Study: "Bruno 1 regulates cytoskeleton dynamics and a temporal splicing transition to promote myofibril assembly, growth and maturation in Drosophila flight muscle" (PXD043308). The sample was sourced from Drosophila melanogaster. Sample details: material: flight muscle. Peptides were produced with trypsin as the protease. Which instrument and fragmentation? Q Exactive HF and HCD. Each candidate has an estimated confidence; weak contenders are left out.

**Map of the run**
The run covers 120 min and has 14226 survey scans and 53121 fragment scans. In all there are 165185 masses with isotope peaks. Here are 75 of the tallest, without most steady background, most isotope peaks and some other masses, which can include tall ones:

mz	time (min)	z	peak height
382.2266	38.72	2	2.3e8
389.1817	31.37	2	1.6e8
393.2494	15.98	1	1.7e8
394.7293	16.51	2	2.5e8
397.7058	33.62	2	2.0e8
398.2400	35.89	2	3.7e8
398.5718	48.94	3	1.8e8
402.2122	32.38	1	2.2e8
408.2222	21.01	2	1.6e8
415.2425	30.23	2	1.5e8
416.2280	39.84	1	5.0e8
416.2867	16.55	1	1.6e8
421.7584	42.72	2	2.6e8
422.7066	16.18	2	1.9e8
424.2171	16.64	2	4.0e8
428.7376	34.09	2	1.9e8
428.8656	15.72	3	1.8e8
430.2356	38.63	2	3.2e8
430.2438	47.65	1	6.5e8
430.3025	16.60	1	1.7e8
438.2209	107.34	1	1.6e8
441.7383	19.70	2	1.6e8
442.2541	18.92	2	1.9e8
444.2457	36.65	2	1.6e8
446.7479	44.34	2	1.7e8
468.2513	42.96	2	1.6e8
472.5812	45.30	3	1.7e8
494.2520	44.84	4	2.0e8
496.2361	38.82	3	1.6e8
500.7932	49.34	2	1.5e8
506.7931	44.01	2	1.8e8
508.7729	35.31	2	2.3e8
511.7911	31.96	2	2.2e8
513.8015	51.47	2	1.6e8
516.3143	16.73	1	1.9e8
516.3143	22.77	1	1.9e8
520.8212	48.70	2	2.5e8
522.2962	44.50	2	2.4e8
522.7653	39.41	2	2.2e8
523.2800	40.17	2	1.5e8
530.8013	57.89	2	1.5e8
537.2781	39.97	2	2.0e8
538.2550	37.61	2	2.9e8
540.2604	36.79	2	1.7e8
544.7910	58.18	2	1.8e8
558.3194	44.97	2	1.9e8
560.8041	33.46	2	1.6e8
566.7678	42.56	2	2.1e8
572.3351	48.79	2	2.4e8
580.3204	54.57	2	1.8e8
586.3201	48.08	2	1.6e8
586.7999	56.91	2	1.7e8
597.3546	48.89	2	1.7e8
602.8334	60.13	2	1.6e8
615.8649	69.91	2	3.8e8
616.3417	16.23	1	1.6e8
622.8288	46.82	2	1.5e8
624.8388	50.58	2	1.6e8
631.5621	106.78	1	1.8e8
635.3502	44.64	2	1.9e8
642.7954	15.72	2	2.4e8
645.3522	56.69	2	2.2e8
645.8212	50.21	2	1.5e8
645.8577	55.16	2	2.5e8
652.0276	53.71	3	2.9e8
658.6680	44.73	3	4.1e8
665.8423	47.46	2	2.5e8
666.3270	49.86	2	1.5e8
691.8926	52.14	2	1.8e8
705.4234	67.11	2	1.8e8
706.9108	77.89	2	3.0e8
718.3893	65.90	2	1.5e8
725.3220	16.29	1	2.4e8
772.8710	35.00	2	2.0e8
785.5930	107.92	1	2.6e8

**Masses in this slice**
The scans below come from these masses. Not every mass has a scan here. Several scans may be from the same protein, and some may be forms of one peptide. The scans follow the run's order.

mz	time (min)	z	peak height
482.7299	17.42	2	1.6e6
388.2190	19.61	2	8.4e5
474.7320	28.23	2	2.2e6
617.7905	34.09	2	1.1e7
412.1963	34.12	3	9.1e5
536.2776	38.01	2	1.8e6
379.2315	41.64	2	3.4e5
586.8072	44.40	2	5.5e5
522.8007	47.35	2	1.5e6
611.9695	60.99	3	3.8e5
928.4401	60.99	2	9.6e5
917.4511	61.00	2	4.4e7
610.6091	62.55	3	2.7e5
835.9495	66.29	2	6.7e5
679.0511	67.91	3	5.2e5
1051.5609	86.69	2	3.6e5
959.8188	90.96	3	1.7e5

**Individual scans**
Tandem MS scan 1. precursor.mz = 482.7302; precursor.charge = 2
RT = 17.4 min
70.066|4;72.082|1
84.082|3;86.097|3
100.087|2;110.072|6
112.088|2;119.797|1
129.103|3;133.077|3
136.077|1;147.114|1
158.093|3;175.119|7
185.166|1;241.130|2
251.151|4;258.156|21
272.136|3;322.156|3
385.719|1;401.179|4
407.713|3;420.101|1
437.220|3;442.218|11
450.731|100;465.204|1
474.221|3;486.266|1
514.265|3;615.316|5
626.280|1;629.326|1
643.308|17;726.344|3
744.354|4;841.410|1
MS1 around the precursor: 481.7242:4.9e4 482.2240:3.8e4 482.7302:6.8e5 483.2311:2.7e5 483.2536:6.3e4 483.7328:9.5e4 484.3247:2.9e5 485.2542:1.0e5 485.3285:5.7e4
Marked peaks: y(1) +R at 175.119; y(2) +M[Oxidation] at 322.156; b(2) +RD at 272.136; b(3) +E at 401.179; b(4) +I at 514.265; b(5) +E at 643.308; y(1)-NH3 at 158.093; y(2)-CH4SO at 258.156; y(5)-CH4SO at 629.326; y(6)-CH4SO at 744.354; b(5)-NH3 at 626.280; b(6)-CH4SO at 726.344; a(4) at 486.266; a(5) at 615.316; parent-CH4SO 2+ at 450.731; parent-NH3 2+ at 474.221; imm. L/I at 86.097; imm. R-NH3 at 112.088
Putative IDs:
- RDEIEM[Oxidation]R, 99%
Source protein: NADH dehydrogenase [ubiquinone] 1 alpha subcomplex subunit 13 (ND-B16.6, Q9W402)

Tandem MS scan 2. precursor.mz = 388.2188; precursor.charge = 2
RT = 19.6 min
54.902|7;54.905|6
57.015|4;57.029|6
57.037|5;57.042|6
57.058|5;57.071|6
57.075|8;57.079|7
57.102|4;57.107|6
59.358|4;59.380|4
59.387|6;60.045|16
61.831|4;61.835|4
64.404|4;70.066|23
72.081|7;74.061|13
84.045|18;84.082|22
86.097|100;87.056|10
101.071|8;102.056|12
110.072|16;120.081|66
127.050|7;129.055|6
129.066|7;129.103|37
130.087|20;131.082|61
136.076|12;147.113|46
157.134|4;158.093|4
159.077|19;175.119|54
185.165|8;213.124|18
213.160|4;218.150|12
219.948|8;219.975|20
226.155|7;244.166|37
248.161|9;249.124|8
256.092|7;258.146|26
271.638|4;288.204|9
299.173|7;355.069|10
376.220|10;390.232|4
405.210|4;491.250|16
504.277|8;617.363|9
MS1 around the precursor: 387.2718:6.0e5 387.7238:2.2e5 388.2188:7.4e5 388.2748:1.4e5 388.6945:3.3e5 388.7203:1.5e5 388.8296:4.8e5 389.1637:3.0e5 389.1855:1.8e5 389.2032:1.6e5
Marked peaks: y(1) +K at 147.113; y(2) +T at 248.161; y(4) +AA at 390.232; y(5) +N at 504.277; y(6) +L at 617.363; b(2) +SA at 159.077; y(1)-H2O at 129.103; y(1)-NH3 at 130.087; a(1) at 60.045; a(2) at 131.082; a(3) at 244.166; int(ALN) at 299.173; imm. T at 74.061; imm. K-NH3 at 84.082; imm. L/I at 86.097; imm. N at 87.056
Putative IDs:
- SALNAATK, 50%
- SAIGAQTK, 45%
Source protein: LD36273p (sni, Q9W3H4), if the peptide is right

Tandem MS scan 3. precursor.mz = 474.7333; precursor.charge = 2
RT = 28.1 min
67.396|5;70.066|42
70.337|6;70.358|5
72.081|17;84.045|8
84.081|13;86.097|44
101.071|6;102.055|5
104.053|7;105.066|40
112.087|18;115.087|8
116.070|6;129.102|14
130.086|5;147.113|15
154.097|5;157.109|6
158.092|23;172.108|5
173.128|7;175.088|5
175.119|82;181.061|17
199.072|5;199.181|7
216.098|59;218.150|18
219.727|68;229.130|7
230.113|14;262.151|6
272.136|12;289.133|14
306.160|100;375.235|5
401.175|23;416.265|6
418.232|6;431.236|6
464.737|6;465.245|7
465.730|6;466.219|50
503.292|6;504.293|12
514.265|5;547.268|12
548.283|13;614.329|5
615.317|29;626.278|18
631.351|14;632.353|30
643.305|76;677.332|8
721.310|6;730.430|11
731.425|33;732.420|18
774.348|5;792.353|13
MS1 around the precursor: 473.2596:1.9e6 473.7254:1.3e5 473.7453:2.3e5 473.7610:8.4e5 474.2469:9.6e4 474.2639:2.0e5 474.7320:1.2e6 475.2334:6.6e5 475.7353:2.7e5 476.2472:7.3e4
Against scan 1, this peptide measures about 15.99 Da lighter. Shared peaks include that scan's b(2), b(3), b(4), b(5) and y(1). Shifted by that mass: that scan's y(2) to 306.160.
Marked peaks: y(1) +R at 175.119; y(2) +M at 306.160; y(4) +IE at 548.283; y(5) +E at 677.332; y(6) +D at 792.353; b(2) +RD at 272.136; b(3) +E at 401.175; b(4) +I at 514.265; b(5) +E at 643.305; b(6) +M at 774.348; y(1)-H2O at 157.109; y(1)-NH3 at 158.092; y(2)-NH3 at 289.133; b(5)-NH3 at 626.278; parent-H2O 2+ at 465.730; parent-NH3 2+ at 466.219; imm. E-H2O at 84.045; imm. L/I at 86.097; imm. E at 102.055; imm. M at 104.053; imm. R-NH3 at 112.087
Putative IDs:
- RDEIEMR, 99%
Source protein: NADH dehydrogenase [ubiquinone] 1 alpha subcomplex subunit 13 (ND-B16.6, Q9W402)

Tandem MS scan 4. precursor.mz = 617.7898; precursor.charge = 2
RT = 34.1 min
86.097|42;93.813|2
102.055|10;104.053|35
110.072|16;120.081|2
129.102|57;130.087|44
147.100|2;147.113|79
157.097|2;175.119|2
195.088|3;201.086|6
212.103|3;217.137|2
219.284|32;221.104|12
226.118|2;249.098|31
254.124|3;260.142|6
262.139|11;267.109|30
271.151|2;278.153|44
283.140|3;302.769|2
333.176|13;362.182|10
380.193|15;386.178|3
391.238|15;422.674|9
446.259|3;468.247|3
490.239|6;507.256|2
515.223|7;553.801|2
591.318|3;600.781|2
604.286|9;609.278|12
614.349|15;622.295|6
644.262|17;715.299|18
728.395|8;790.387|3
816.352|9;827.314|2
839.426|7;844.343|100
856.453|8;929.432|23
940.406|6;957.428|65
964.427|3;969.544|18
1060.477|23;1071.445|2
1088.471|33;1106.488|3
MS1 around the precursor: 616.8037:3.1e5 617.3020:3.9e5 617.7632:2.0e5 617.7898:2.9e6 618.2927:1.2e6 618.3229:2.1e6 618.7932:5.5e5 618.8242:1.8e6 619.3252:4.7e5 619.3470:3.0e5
Marked peaks: y(1) +K at 147.113; y(2) +M at 278.153; y(3) +L at 391.238; y(5) +AE at 591.318; y(8) +DEE at 964.427; b(2) +NR at 271.151; b(3) +D at 386.178; b(4) +E at 515.223; b(5) +E at 644.262; b(6) +A at 715.299; b(7) +E at 844.343; b(7) 2+ at 422.674; b(8) +L at 957.428; b(9) +M at 1088.471; y(1)-H2O at 129.102; y(1)-NH3 at 130.087; y(2)-H2O at 260.142; b(2)-NH3 at 254.124; b(7)-NH3 at 827.314; b(8)-NH3 at 940.406; b(9)-NH3 at 1071.445; a(7) at 816.352; a(8) at 929.432; a(9) at 1060.477; parent-NH3 2+ at 609.278; int(EA) at 201.086; imm. L/I at 86.097; imm. E at 102.055; imm. M at 104.053
Putative IDs:
- NRDEEAELMK, 99%
Source protein: NADH dehydrogenase [ubiquinone] 1 alpha subcomplex subunit 13 (ND-B16.6, Q9W402)
Probable co-eluting peptide: EHLQNPAIADK/2 at m/z 618.33, with y(2) at 262.139; b(2) at 267.109; y(3) at 333.176; b(3) at 380.193; y(4) at 446.259; y(6) at 614.349; b(5) at 622.295; y(7) at 728.395; b(7) at 790.387; y(8) at 856.453

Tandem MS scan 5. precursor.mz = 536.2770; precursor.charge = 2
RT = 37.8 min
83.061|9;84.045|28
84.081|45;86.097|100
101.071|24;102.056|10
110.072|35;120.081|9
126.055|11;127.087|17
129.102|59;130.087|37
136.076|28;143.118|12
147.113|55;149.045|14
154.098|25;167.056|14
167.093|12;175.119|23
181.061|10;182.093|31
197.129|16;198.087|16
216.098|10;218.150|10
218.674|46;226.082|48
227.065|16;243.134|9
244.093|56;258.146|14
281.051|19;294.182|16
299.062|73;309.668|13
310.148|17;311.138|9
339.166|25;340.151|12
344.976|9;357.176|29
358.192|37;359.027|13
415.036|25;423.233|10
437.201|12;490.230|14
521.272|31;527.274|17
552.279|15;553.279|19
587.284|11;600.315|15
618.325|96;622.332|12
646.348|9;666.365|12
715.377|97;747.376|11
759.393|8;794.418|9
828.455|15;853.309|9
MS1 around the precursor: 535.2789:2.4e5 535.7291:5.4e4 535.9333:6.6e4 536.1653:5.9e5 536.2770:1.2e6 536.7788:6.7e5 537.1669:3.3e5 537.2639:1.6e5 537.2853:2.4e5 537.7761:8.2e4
Marked peaks: y(1) +K at 147.113; y(5) at 521.272; y(6) +P at 618.325; y(6) 2+ at 309.668; y(7) +P at 715.377; y(7) 2+ at 358.192; y(8) +L at 828.455; b(2) +QD at 244.093; b(3) +L at 357.176; y(1)-H2O at 129.102; y(1)-NH3 at 130.087; b(2)-H2O at 226.082; b(2)-NH3 at 227.065; b(3)-H2O at 339.166; b(3)-NH3 at 340.151; b(4)-NH3 at 437.201; a(1) at 101.071; a(2) at 216.098; parent-H2O 2+ at 527.274; imm. Q-NH3 at 84.045; imm. K-NH3 at 84.081; imm. L/I at 86.097; imm. Y at 136.076
Putative IDs:
- QDLPPPGGYK, 99%
Source protein: NADH dehydrogenase [ubiquinone] 1 alpha subcomplex subunit 13 (ND-B16.6, Q9W402)

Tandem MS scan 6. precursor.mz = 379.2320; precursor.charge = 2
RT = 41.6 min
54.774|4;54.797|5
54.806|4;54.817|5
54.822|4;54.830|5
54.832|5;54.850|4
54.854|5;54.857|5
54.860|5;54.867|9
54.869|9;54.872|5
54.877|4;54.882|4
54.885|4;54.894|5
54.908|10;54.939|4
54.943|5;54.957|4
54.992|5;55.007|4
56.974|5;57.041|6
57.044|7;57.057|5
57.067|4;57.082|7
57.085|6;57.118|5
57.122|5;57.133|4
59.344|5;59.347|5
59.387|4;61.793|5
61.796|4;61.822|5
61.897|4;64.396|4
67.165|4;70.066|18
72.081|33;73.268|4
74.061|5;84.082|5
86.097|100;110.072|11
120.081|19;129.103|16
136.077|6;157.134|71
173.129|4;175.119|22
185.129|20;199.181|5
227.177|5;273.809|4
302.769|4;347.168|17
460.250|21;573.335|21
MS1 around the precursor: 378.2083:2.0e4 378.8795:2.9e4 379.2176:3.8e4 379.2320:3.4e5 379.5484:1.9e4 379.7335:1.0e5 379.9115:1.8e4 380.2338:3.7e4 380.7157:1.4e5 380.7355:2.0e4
Marked peaks: y(1) +R at 175.119; y(3) +GD at 347.168; y(4) +L at 460.250; y(5) +L at 573.335; b(2) +AI at 185.129; a(2) at 157.134; int(IL-CO) at 199.181; int(IL) at 227.177; imm. L/I at 86.097
Putative IDs:
- AILLGDR, 90%
Source protein: Probable alpha-aspartyl dipeptidase (CG2200, Q9VYH3)

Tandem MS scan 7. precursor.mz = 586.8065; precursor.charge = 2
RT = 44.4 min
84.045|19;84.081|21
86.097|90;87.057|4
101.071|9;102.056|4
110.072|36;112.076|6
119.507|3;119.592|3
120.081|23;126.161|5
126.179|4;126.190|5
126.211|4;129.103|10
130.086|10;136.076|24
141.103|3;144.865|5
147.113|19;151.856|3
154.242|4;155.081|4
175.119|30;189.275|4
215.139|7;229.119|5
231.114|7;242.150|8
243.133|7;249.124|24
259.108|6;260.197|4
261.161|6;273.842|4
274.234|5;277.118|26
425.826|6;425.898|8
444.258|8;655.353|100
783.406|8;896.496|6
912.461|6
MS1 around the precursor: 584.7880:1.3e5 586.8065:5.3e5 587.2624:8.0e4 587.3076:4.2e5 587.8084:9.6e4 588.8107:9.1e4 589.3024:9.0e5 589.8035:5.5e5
Marked peaks: y(1) +R at 175.119; y(4) +PTA at 444.258; y(6) +PN at 655.353; y(7) +Q at 783.406; y(8) +L at 896.496; b(2) +EF at 277.118; b(2)-H2O at 259.108; a(1) at 102.056; a(2) at 249.124; int(LQ) at 242.150; int(FL) at 261.161; imm. E-H2O at 84.045; imm. L/I at 86.097; imm. N at 87.057; imm. Q at 101.071; imm. F at 120.081
Putative IDs:
- EFLQPNPTAR, 98%
Source protein: Endophilin-A (EndoA, Q8T390)

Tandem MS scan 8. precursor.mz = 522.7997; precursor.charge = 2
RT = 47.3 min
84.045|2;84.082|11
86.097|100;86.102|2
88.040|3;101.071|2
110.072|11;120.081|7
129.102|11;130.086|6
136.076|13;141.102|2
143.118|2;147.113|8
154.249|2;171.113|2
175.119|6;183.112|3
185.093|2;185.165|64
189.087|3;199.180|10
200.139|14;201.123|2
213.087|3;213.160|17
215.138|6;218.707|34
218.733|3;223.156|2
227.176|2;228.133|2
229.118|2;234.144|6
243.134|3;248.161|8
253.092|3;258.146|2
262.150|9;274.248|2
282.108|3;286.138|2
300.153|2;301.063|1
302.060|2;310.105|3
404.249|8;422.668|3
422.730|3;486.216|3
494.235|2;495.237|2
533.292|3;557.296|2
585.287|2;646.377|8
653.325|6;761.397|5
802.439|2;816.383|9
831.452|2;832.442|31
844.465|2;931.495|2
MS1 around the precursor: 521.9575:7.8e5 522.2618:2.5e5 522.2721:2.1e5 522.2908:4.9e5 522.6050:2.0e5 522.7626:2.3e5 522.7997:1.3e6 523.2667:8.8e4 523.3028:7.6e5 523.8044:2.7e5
Marked peaks: y(1) +K at 147.113; y(2) +T at 248.161; y(4) +GV at 404.249; y(5) +E at 533.292; y(6) +I at 646.377; y(7) +D at 761.397; y(8) +A at 832.442; b(2) +LV at 213.160; y(1)-H2O at 129.102; y(1)-NH3 at 130.086; y(5)-H2O 2+ at 258.146; a(2) at 185.165; int(VA-CO) at 143.118; int(VA) at 171.113; int(VT-H2O) at 183.112; int(VT) at 201.123; int(IE-CO) at 215.138; int(DI) at 229.118; int(IE) at 243.134; int(VAD) at 286.138; int(ADI) at 300.153; imm. E-H2O at 84.045; imm. K-NH3 at 84.082; imm. L/I at 86.097; imm. D at 88.040
Putative IDs:
- LVADIEGVTK, 99%
Source protein: LD36273p (sni, Q9W3H4)

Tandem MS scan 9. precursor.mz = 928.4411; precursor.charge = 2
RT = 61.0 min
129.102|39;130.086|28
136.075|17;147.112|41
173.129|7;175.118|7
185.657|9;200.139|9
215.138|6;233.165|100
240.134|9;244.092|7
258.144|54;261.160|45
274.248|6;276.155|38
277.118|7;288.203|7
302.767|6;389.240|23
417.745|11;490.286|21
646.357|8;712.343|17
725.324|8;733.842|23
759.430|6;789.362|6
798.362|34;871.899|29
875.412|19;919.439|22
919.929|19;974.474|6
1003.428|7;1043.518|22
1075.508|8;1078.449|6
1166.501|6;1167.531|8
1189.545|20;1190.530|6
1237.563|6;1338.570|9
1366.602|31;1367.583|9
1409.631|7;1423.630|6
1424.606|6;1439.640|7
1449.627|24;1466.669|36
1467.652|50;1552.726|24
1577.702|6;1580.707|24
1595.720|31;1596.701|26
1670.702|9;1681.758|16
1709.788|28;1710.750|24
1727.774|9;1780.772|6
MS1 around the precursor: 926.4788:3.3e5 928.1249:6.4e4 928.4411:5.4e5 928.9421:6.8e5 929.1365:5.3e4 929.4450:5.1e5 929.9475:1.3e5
Marked peaks: y(1) +K at 147.112; y(2) +E at 276.155; y(3) +L at 389.240; y(4) +T at 490.286; y(6) +AE[Cation:Na] at 712.343; y(7) +Y at 875.412; y(8) +V at 974.474; y(9) +T at 1075.508; y(12) +GYN at 1409.631; y(13) +G at 1466.669; y(13) 2+ at 733.842; y(14) +E at 1595.720; y(14) 2+ at 798.362; y(15) 2+ +F at 871.899; b(2) +LF at 261.160; b(12) at 1366.602; b(13) +T at 1467.652; b(14) +L at 1580.707; b(15) +E at 1709.788; y(1)-H2O at 129.102; y(1)-NH3 at 130.086; y(2)-H2O at 258.144; y(13)-NH3 2+ at 725.324; y(14)-H2O at 1577.702; y(14)-H2O 2+ at 789.362; b(13)-H2O at 1449.627; a(2) at 233.165; a(13) at 1439.640; a(14) at 1552.726; a(15) at 1681.758; parent-H2O 2+ at 919.439; parent-NH3 2+ at 919.929; int(TL) at 215.138; int(EGG) at 244.092; int(FE) at 277.118; imm. Y at 136.075
Putative IDs:
- LFEGGYNTVYAETLEK + a sodium ion in place of a proton (+21.982 Da) (site open), 90%
Source protein: Isoform 9 of Troponin T, skeletal muscle (up, P19351-9)

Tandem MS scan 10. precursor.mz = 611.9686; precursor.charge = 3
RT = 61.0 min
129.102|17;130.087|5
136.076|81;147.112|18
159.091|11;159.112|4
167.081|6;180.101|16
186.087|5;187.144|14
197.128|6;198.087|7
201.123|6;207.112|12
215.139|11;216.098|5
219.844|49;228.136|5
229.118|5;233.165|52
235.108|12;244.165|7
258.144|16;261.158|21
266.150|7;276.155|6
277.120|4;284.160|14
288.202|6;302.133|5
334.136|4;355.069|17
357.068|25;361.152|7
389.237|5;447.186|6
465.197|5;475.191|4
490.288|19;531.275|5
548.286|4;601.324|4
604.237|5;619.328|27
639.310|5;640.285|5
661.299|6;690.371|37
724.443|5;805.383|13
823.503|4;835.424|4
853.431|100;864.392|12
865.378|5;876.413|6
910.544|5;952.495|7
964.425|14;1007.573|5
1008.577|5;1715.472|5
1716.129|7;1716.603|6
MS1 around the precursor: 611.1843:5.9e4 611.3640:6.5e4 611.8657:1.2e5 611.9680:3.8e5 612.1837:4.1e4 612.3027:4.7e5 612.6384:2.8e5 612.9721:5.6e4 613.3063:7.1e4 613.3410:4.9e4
Relative to scan 9, this peptide measures about 21.98 Da lighter. The peaks in common include that scan's b(2), y(1), y(2), y(3) and y(4). Shifted by that mass: that scan's y(6) to 690.371, y(7) to 853.431, y(8) to 952.495.
Marked peaks: y(1) +K at 147.112; y(2) +E at 276.155; y(3) +L at 389.237; y(4) +T at 490.288; y(5) +E at 619.328; y(6) +A at 690.371; y(7) +Y at 853.431; y(8) +V at 952.495; b(2) +LF at 261.158; y(1)-H2O at 129.102; y(1)-NH3 at 130.087; y(2)-H2O at 258.144; y(5)-H2O at 601.324; y(7)-H2O at 835.424; b(8)-H2O at 864.392; b(8)-NH3 at 865.378; b(9)-NH3 at 964.425; a(2) at 233.165; int(TL-CO) at 187.144; int(TL-H2O) at 197.128; int(NT-H2O) at 198.087; int(TV) at 201.123; int(YA-CO) at 207.112; int(TL) at 215.139; int(NT) at 216.098; int(YA) at 235.108; int(FE) at 277.120; int(AET) at 302.133; int(FEG) at 334.136; int(YAET) at 465.197; imm. Y at 136.076
Putative IDs:
- LFEGGYNTVYAETLEK, 99%
Source protein: Isoform 9 of Troponin T, skeletal muscle (up, P19351-9)

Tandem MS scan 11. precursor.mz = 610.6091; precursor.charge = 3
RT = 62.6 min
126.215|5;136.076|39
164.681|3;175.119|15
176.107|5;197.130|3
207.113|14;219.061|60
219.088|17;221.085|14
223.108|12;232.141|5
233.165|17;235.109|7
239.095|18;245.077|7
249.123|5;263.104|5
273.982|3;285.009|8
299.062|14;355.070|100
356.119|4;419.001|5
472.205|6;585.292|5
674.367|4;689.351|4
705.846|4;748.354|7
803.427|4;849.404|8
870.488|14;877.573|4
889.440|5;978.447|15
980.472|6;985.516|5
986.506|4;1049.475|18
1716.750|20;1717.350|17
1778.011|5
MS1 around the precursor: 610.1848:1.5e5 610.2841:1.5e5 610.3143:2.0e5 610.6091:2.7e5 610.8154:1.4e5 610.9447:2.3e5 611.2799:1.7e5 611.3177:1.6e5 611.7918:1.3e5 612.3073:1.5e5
Marked peaks: y(1) +R at 175.119; y(3) +C[Carbamidomethyl]H at 472.205; y(4) +L at 585.292; y(5) +Y at 748.354; y(6) +T at 849.404; y(7) +E at 978.447; y(8) +A at 1049.475; y(13) at 1716.750; a(2) at 233.165; imm. Y at 136.076
Putative IDs:
- IFDEFEAETYLC[Carbamidomethyl]HR, 99%
Source protein: MOB kinase activator-like 4 (Mob4, Q7K0E3)

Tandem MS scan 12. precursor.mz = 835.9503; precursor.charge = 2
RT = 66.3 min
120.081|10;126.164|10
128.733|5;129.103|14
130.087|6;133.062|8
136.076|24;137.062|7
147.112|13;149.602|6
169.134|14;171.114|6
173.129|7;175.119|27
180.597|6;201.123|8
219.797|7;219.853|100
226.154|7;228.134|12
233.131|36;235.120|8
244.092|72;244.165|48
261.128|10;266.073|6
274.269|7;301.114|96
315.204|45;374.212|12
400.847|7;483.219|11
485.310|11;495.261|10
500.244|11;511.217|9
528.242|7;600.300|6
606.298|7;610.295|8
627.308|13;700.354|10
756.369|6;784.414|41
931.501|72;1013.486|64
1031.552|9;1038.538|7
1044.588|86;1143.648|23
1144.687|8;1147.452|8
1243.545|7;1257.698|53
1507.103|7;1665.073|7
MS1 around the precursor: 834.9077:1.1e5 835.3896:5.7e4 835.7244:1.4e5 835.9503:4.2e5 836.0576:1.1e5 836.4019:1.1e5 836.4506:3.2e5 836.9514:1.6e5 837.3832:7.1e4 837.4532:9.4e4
Marked peaks: y(1) +K at 147.112; y(2) +P at 244.165; y(3) +A at 315.204; y(5) +GI at 485.310; y(9) at 931.501; y(10) +L at 1044.588; y(11) +V at 1143.648; y(12) +N at 1257.698; b(2) +DQ at 244.092; b(3) +G at 301.114; b(5) +LN at 528.242; b(6) +V at 627.308; y(1)-H2O at 129.103; y(1)-NH3 at 130.087; y(2)-H2O at 226.154; b(5)-NH3 at 511.217; a(5) at 500.244; int(GL) at 171.114; int(LN) at 228.134; imm. F at 120.081
Putative IDs:
- DQGLNVLFNNAGIAPK, 99%
Source protein: LD36273p (sni, Q9W3H4)

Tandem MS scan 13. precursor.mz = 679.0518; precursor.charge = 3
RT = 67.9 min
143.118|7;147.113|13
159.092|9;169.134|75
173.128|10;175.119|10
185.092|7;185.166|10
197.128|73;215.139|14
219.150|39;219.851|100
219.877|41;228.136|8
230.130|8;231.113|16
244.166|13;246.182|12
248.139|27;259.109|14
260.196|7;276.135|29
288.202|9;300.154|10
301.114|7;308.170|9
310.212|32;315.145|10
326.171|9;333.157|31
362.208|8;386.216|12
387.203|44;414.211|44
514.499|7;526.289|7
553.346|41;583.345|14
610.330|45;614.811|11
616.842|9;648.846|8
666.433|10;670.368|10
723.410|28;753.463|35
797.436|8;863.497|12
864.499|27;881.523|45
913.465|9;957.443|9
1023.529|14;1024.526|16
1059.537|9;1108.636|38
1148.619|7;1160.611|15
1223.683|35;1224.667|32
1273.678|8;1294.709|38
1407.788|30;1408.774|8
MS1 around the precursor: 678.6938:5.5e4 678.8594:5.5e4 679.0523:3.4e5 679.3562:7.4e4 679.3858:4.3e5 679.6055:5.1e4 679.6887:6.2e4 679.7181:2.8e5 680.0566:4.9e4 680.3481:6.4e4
Marked peaks: y(1) +K at 147.113; y(2) +V at 246.182; y(5) +GHI at 553.346; y(6) +I at 666.433; y(7) +S at 753.463; y(8) +Q at 881.523; y(12) at 1223.683; y(13) +A at 1294.709; y(14) +I at 1407.788; b(2) +QF at 276.135; b(3) +G at 333.157; y(8)-NH3 at 864.499; b(2)-NH3 at 259.109; b(3)-H2O at 315.145; b(4)-H2O at 414.211; b(6)-H2O at 610.330; b(11)-H2O at 1023.529; a(2) at 248.139; int(VP-CO) at 169.134; int(VP) at 197.128; int(GGI) at 228.136; int(IAD) at 300.154; int(ADGG) at 301.114; int(IGH) at 308.170; int(PVI) at 310.212; b(11)-H2O isotope at 1024.526
Putative IDs:
- QFGVPVIADGGIQSIGHIVK, 99%
Source protein: Inosine-5'-monophosphate dehydrogenase (ras, Q07152)

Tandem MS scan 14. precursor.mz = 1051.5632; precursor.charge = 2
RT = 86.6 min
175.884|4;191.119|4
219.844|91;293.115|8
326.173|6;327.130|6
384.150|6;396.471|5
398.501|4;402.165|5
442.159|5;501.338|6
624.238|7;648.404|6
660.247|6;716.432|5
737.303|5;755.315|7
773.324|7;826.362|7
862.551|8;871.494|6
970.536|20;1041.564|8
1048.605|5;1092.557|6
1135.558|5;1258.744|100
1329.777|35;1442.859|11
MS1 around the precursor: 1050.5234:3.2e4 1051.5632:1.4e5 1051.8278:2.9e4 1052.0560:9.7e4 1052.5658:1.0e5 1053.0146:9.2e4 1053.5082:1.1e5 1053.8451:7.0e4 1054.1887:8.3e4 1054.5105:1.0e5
Marked peaks: y(4) at 501.338; y(5) +F at 648.404; y(7) +LT at 862.551; y(9) +AD at 1048.605; y(11) +PL at 1258.744; y(12) +A at 1329.777; y(13) +L at 1442.859; b(5) at 402.165; b(7) +EE at 660.247; b(8) +L at 773.324; b(5)-H2O at 384.150; b(8)-H2O at 755.315; b(9)-H2O at 826.362
Putative IDs:
- ADGGTEELAPLADLTFLLQK, 90%
Source protein: Probable alpha-aspartyl dipeptidase (CG2200, Q9VYH3)

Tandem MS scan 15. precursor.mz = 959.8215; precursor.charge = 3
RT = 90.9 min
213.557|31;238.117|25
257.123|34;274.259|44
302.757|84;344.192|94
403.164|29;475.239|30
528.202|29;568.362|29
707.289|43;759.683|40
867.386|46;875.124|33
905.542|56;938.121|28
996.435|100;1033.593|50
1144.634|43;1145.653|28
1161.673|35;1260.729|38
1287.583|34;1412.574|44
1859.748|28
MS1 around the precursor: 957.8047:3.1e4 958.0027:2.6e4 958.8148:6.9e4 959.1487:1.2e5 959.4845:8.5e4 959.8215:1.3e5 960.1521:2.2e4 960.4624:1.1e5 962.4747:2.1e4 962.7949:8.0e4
Marked peaks: y(7) at 905.542; y(8) +Q at 1033.593; y(9) +Q at 1161.673; y(10) +V at 1260.729; b(4) at 528.202; b(7) +PLE at 867.386; b(8) +E at 996.435; y(9)-NH3 at 1144.634; b(12)-H2O at 1412.574; int(QQ) at 257.123
Putative IDs:
- WPDEPLEEMDSTLAVQQYIQQLIK picked at isotope +3, 85%
Source protein: MOB kinase activator-like 4 (Mob4, Q7K0E3)

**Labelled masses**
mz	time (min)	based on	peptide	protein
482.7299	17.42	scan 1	RDEIEM[Oxidation]R	ND-B16.6
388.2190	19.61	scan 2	SALNAATK (only a guess)	sni, if the peptide is right
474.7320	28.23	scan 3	RDEIEMR	ND-B16.6
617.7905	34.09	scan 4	NRDEEAELMK	ND-B16.6
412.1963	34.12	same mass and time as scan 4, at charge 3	NRDEEAELMK	ND-B16.6
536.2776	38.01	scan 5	QDLPPPGGYK	ND-B16.6
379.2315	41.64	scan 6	AILLGDR	CG2200
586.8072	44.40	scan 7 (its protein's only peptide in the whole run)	EFLQPNPTAR	EndoA (rests on one peptide)
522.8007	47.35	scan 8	LVADIEGVTK	sni
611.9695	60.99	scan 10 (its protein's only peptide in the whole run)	LFEGGYNTVYAETLEK	Isoform 9 of Troponin T, skeletal muscle (P19351-9) (rests on one peptide)
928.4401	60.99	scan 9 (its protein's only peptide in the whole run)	LFEGGYNTVYAETLEK plus a sodium ion in place of a proton (+21.982 Da), site not determined	Isoform 9 of Troponin T, skeletal muscle (P19351-9) (rests on one peptide)
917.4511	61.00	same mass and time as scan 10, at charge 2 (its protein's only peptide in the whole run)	LFEGGYNTVYAETLEK	Isoform 9 of Troponin T, skeletal muscle (P19351-9) (rests on one peptide)
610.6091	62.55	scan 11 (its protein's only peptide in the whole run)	IFDEFEAETYLC[Carbamidomethyl]HR	Mob4 (rests on one peptide)
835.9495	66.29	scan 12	DQGLNVLFNNAGIAPK	sni
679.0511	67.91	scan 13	QFGVPVIADGGIQSIGHIVK	ras
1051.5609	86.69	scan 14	ADGGTEELAPLADLTFLLQK	CG2200
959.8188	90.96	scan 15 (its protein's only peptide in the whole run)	WPDEPLEEMDSTLAVQQYIQQLIK picked at isotope +3	Mob4 (rests on one peptide)

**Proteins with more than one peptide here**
- Scans 1, 3, 4 and 5: 3 peptides of NADH dehydrogenase [ubiquinone] 1 alpha subcomplex subunit 13 (ND-B16.6, Q9W402). These scans cover residues 12-21, 63-69 and 94-103 of its 154 residues.
- Scans 6 and 14: 2 peptides of Probable alpha-aspartyl dipeptidase (CG2200, Q9VYH3). These scans cover residues 208-214 and 221-240 of its 240 residues.
- Scans 8 and 12: 2 peptides of LD36273p (sni, Q9W3H4). These scans cover residues 70-95 of its 247 residues. Scan 2 may belong here too.
- Scans 11 and 15: 2 peptides of MOB kinase activator-like 4 (Mob4, Q7K0E3). These scans cover residues 25-48 and 177-190 of its 223 residues.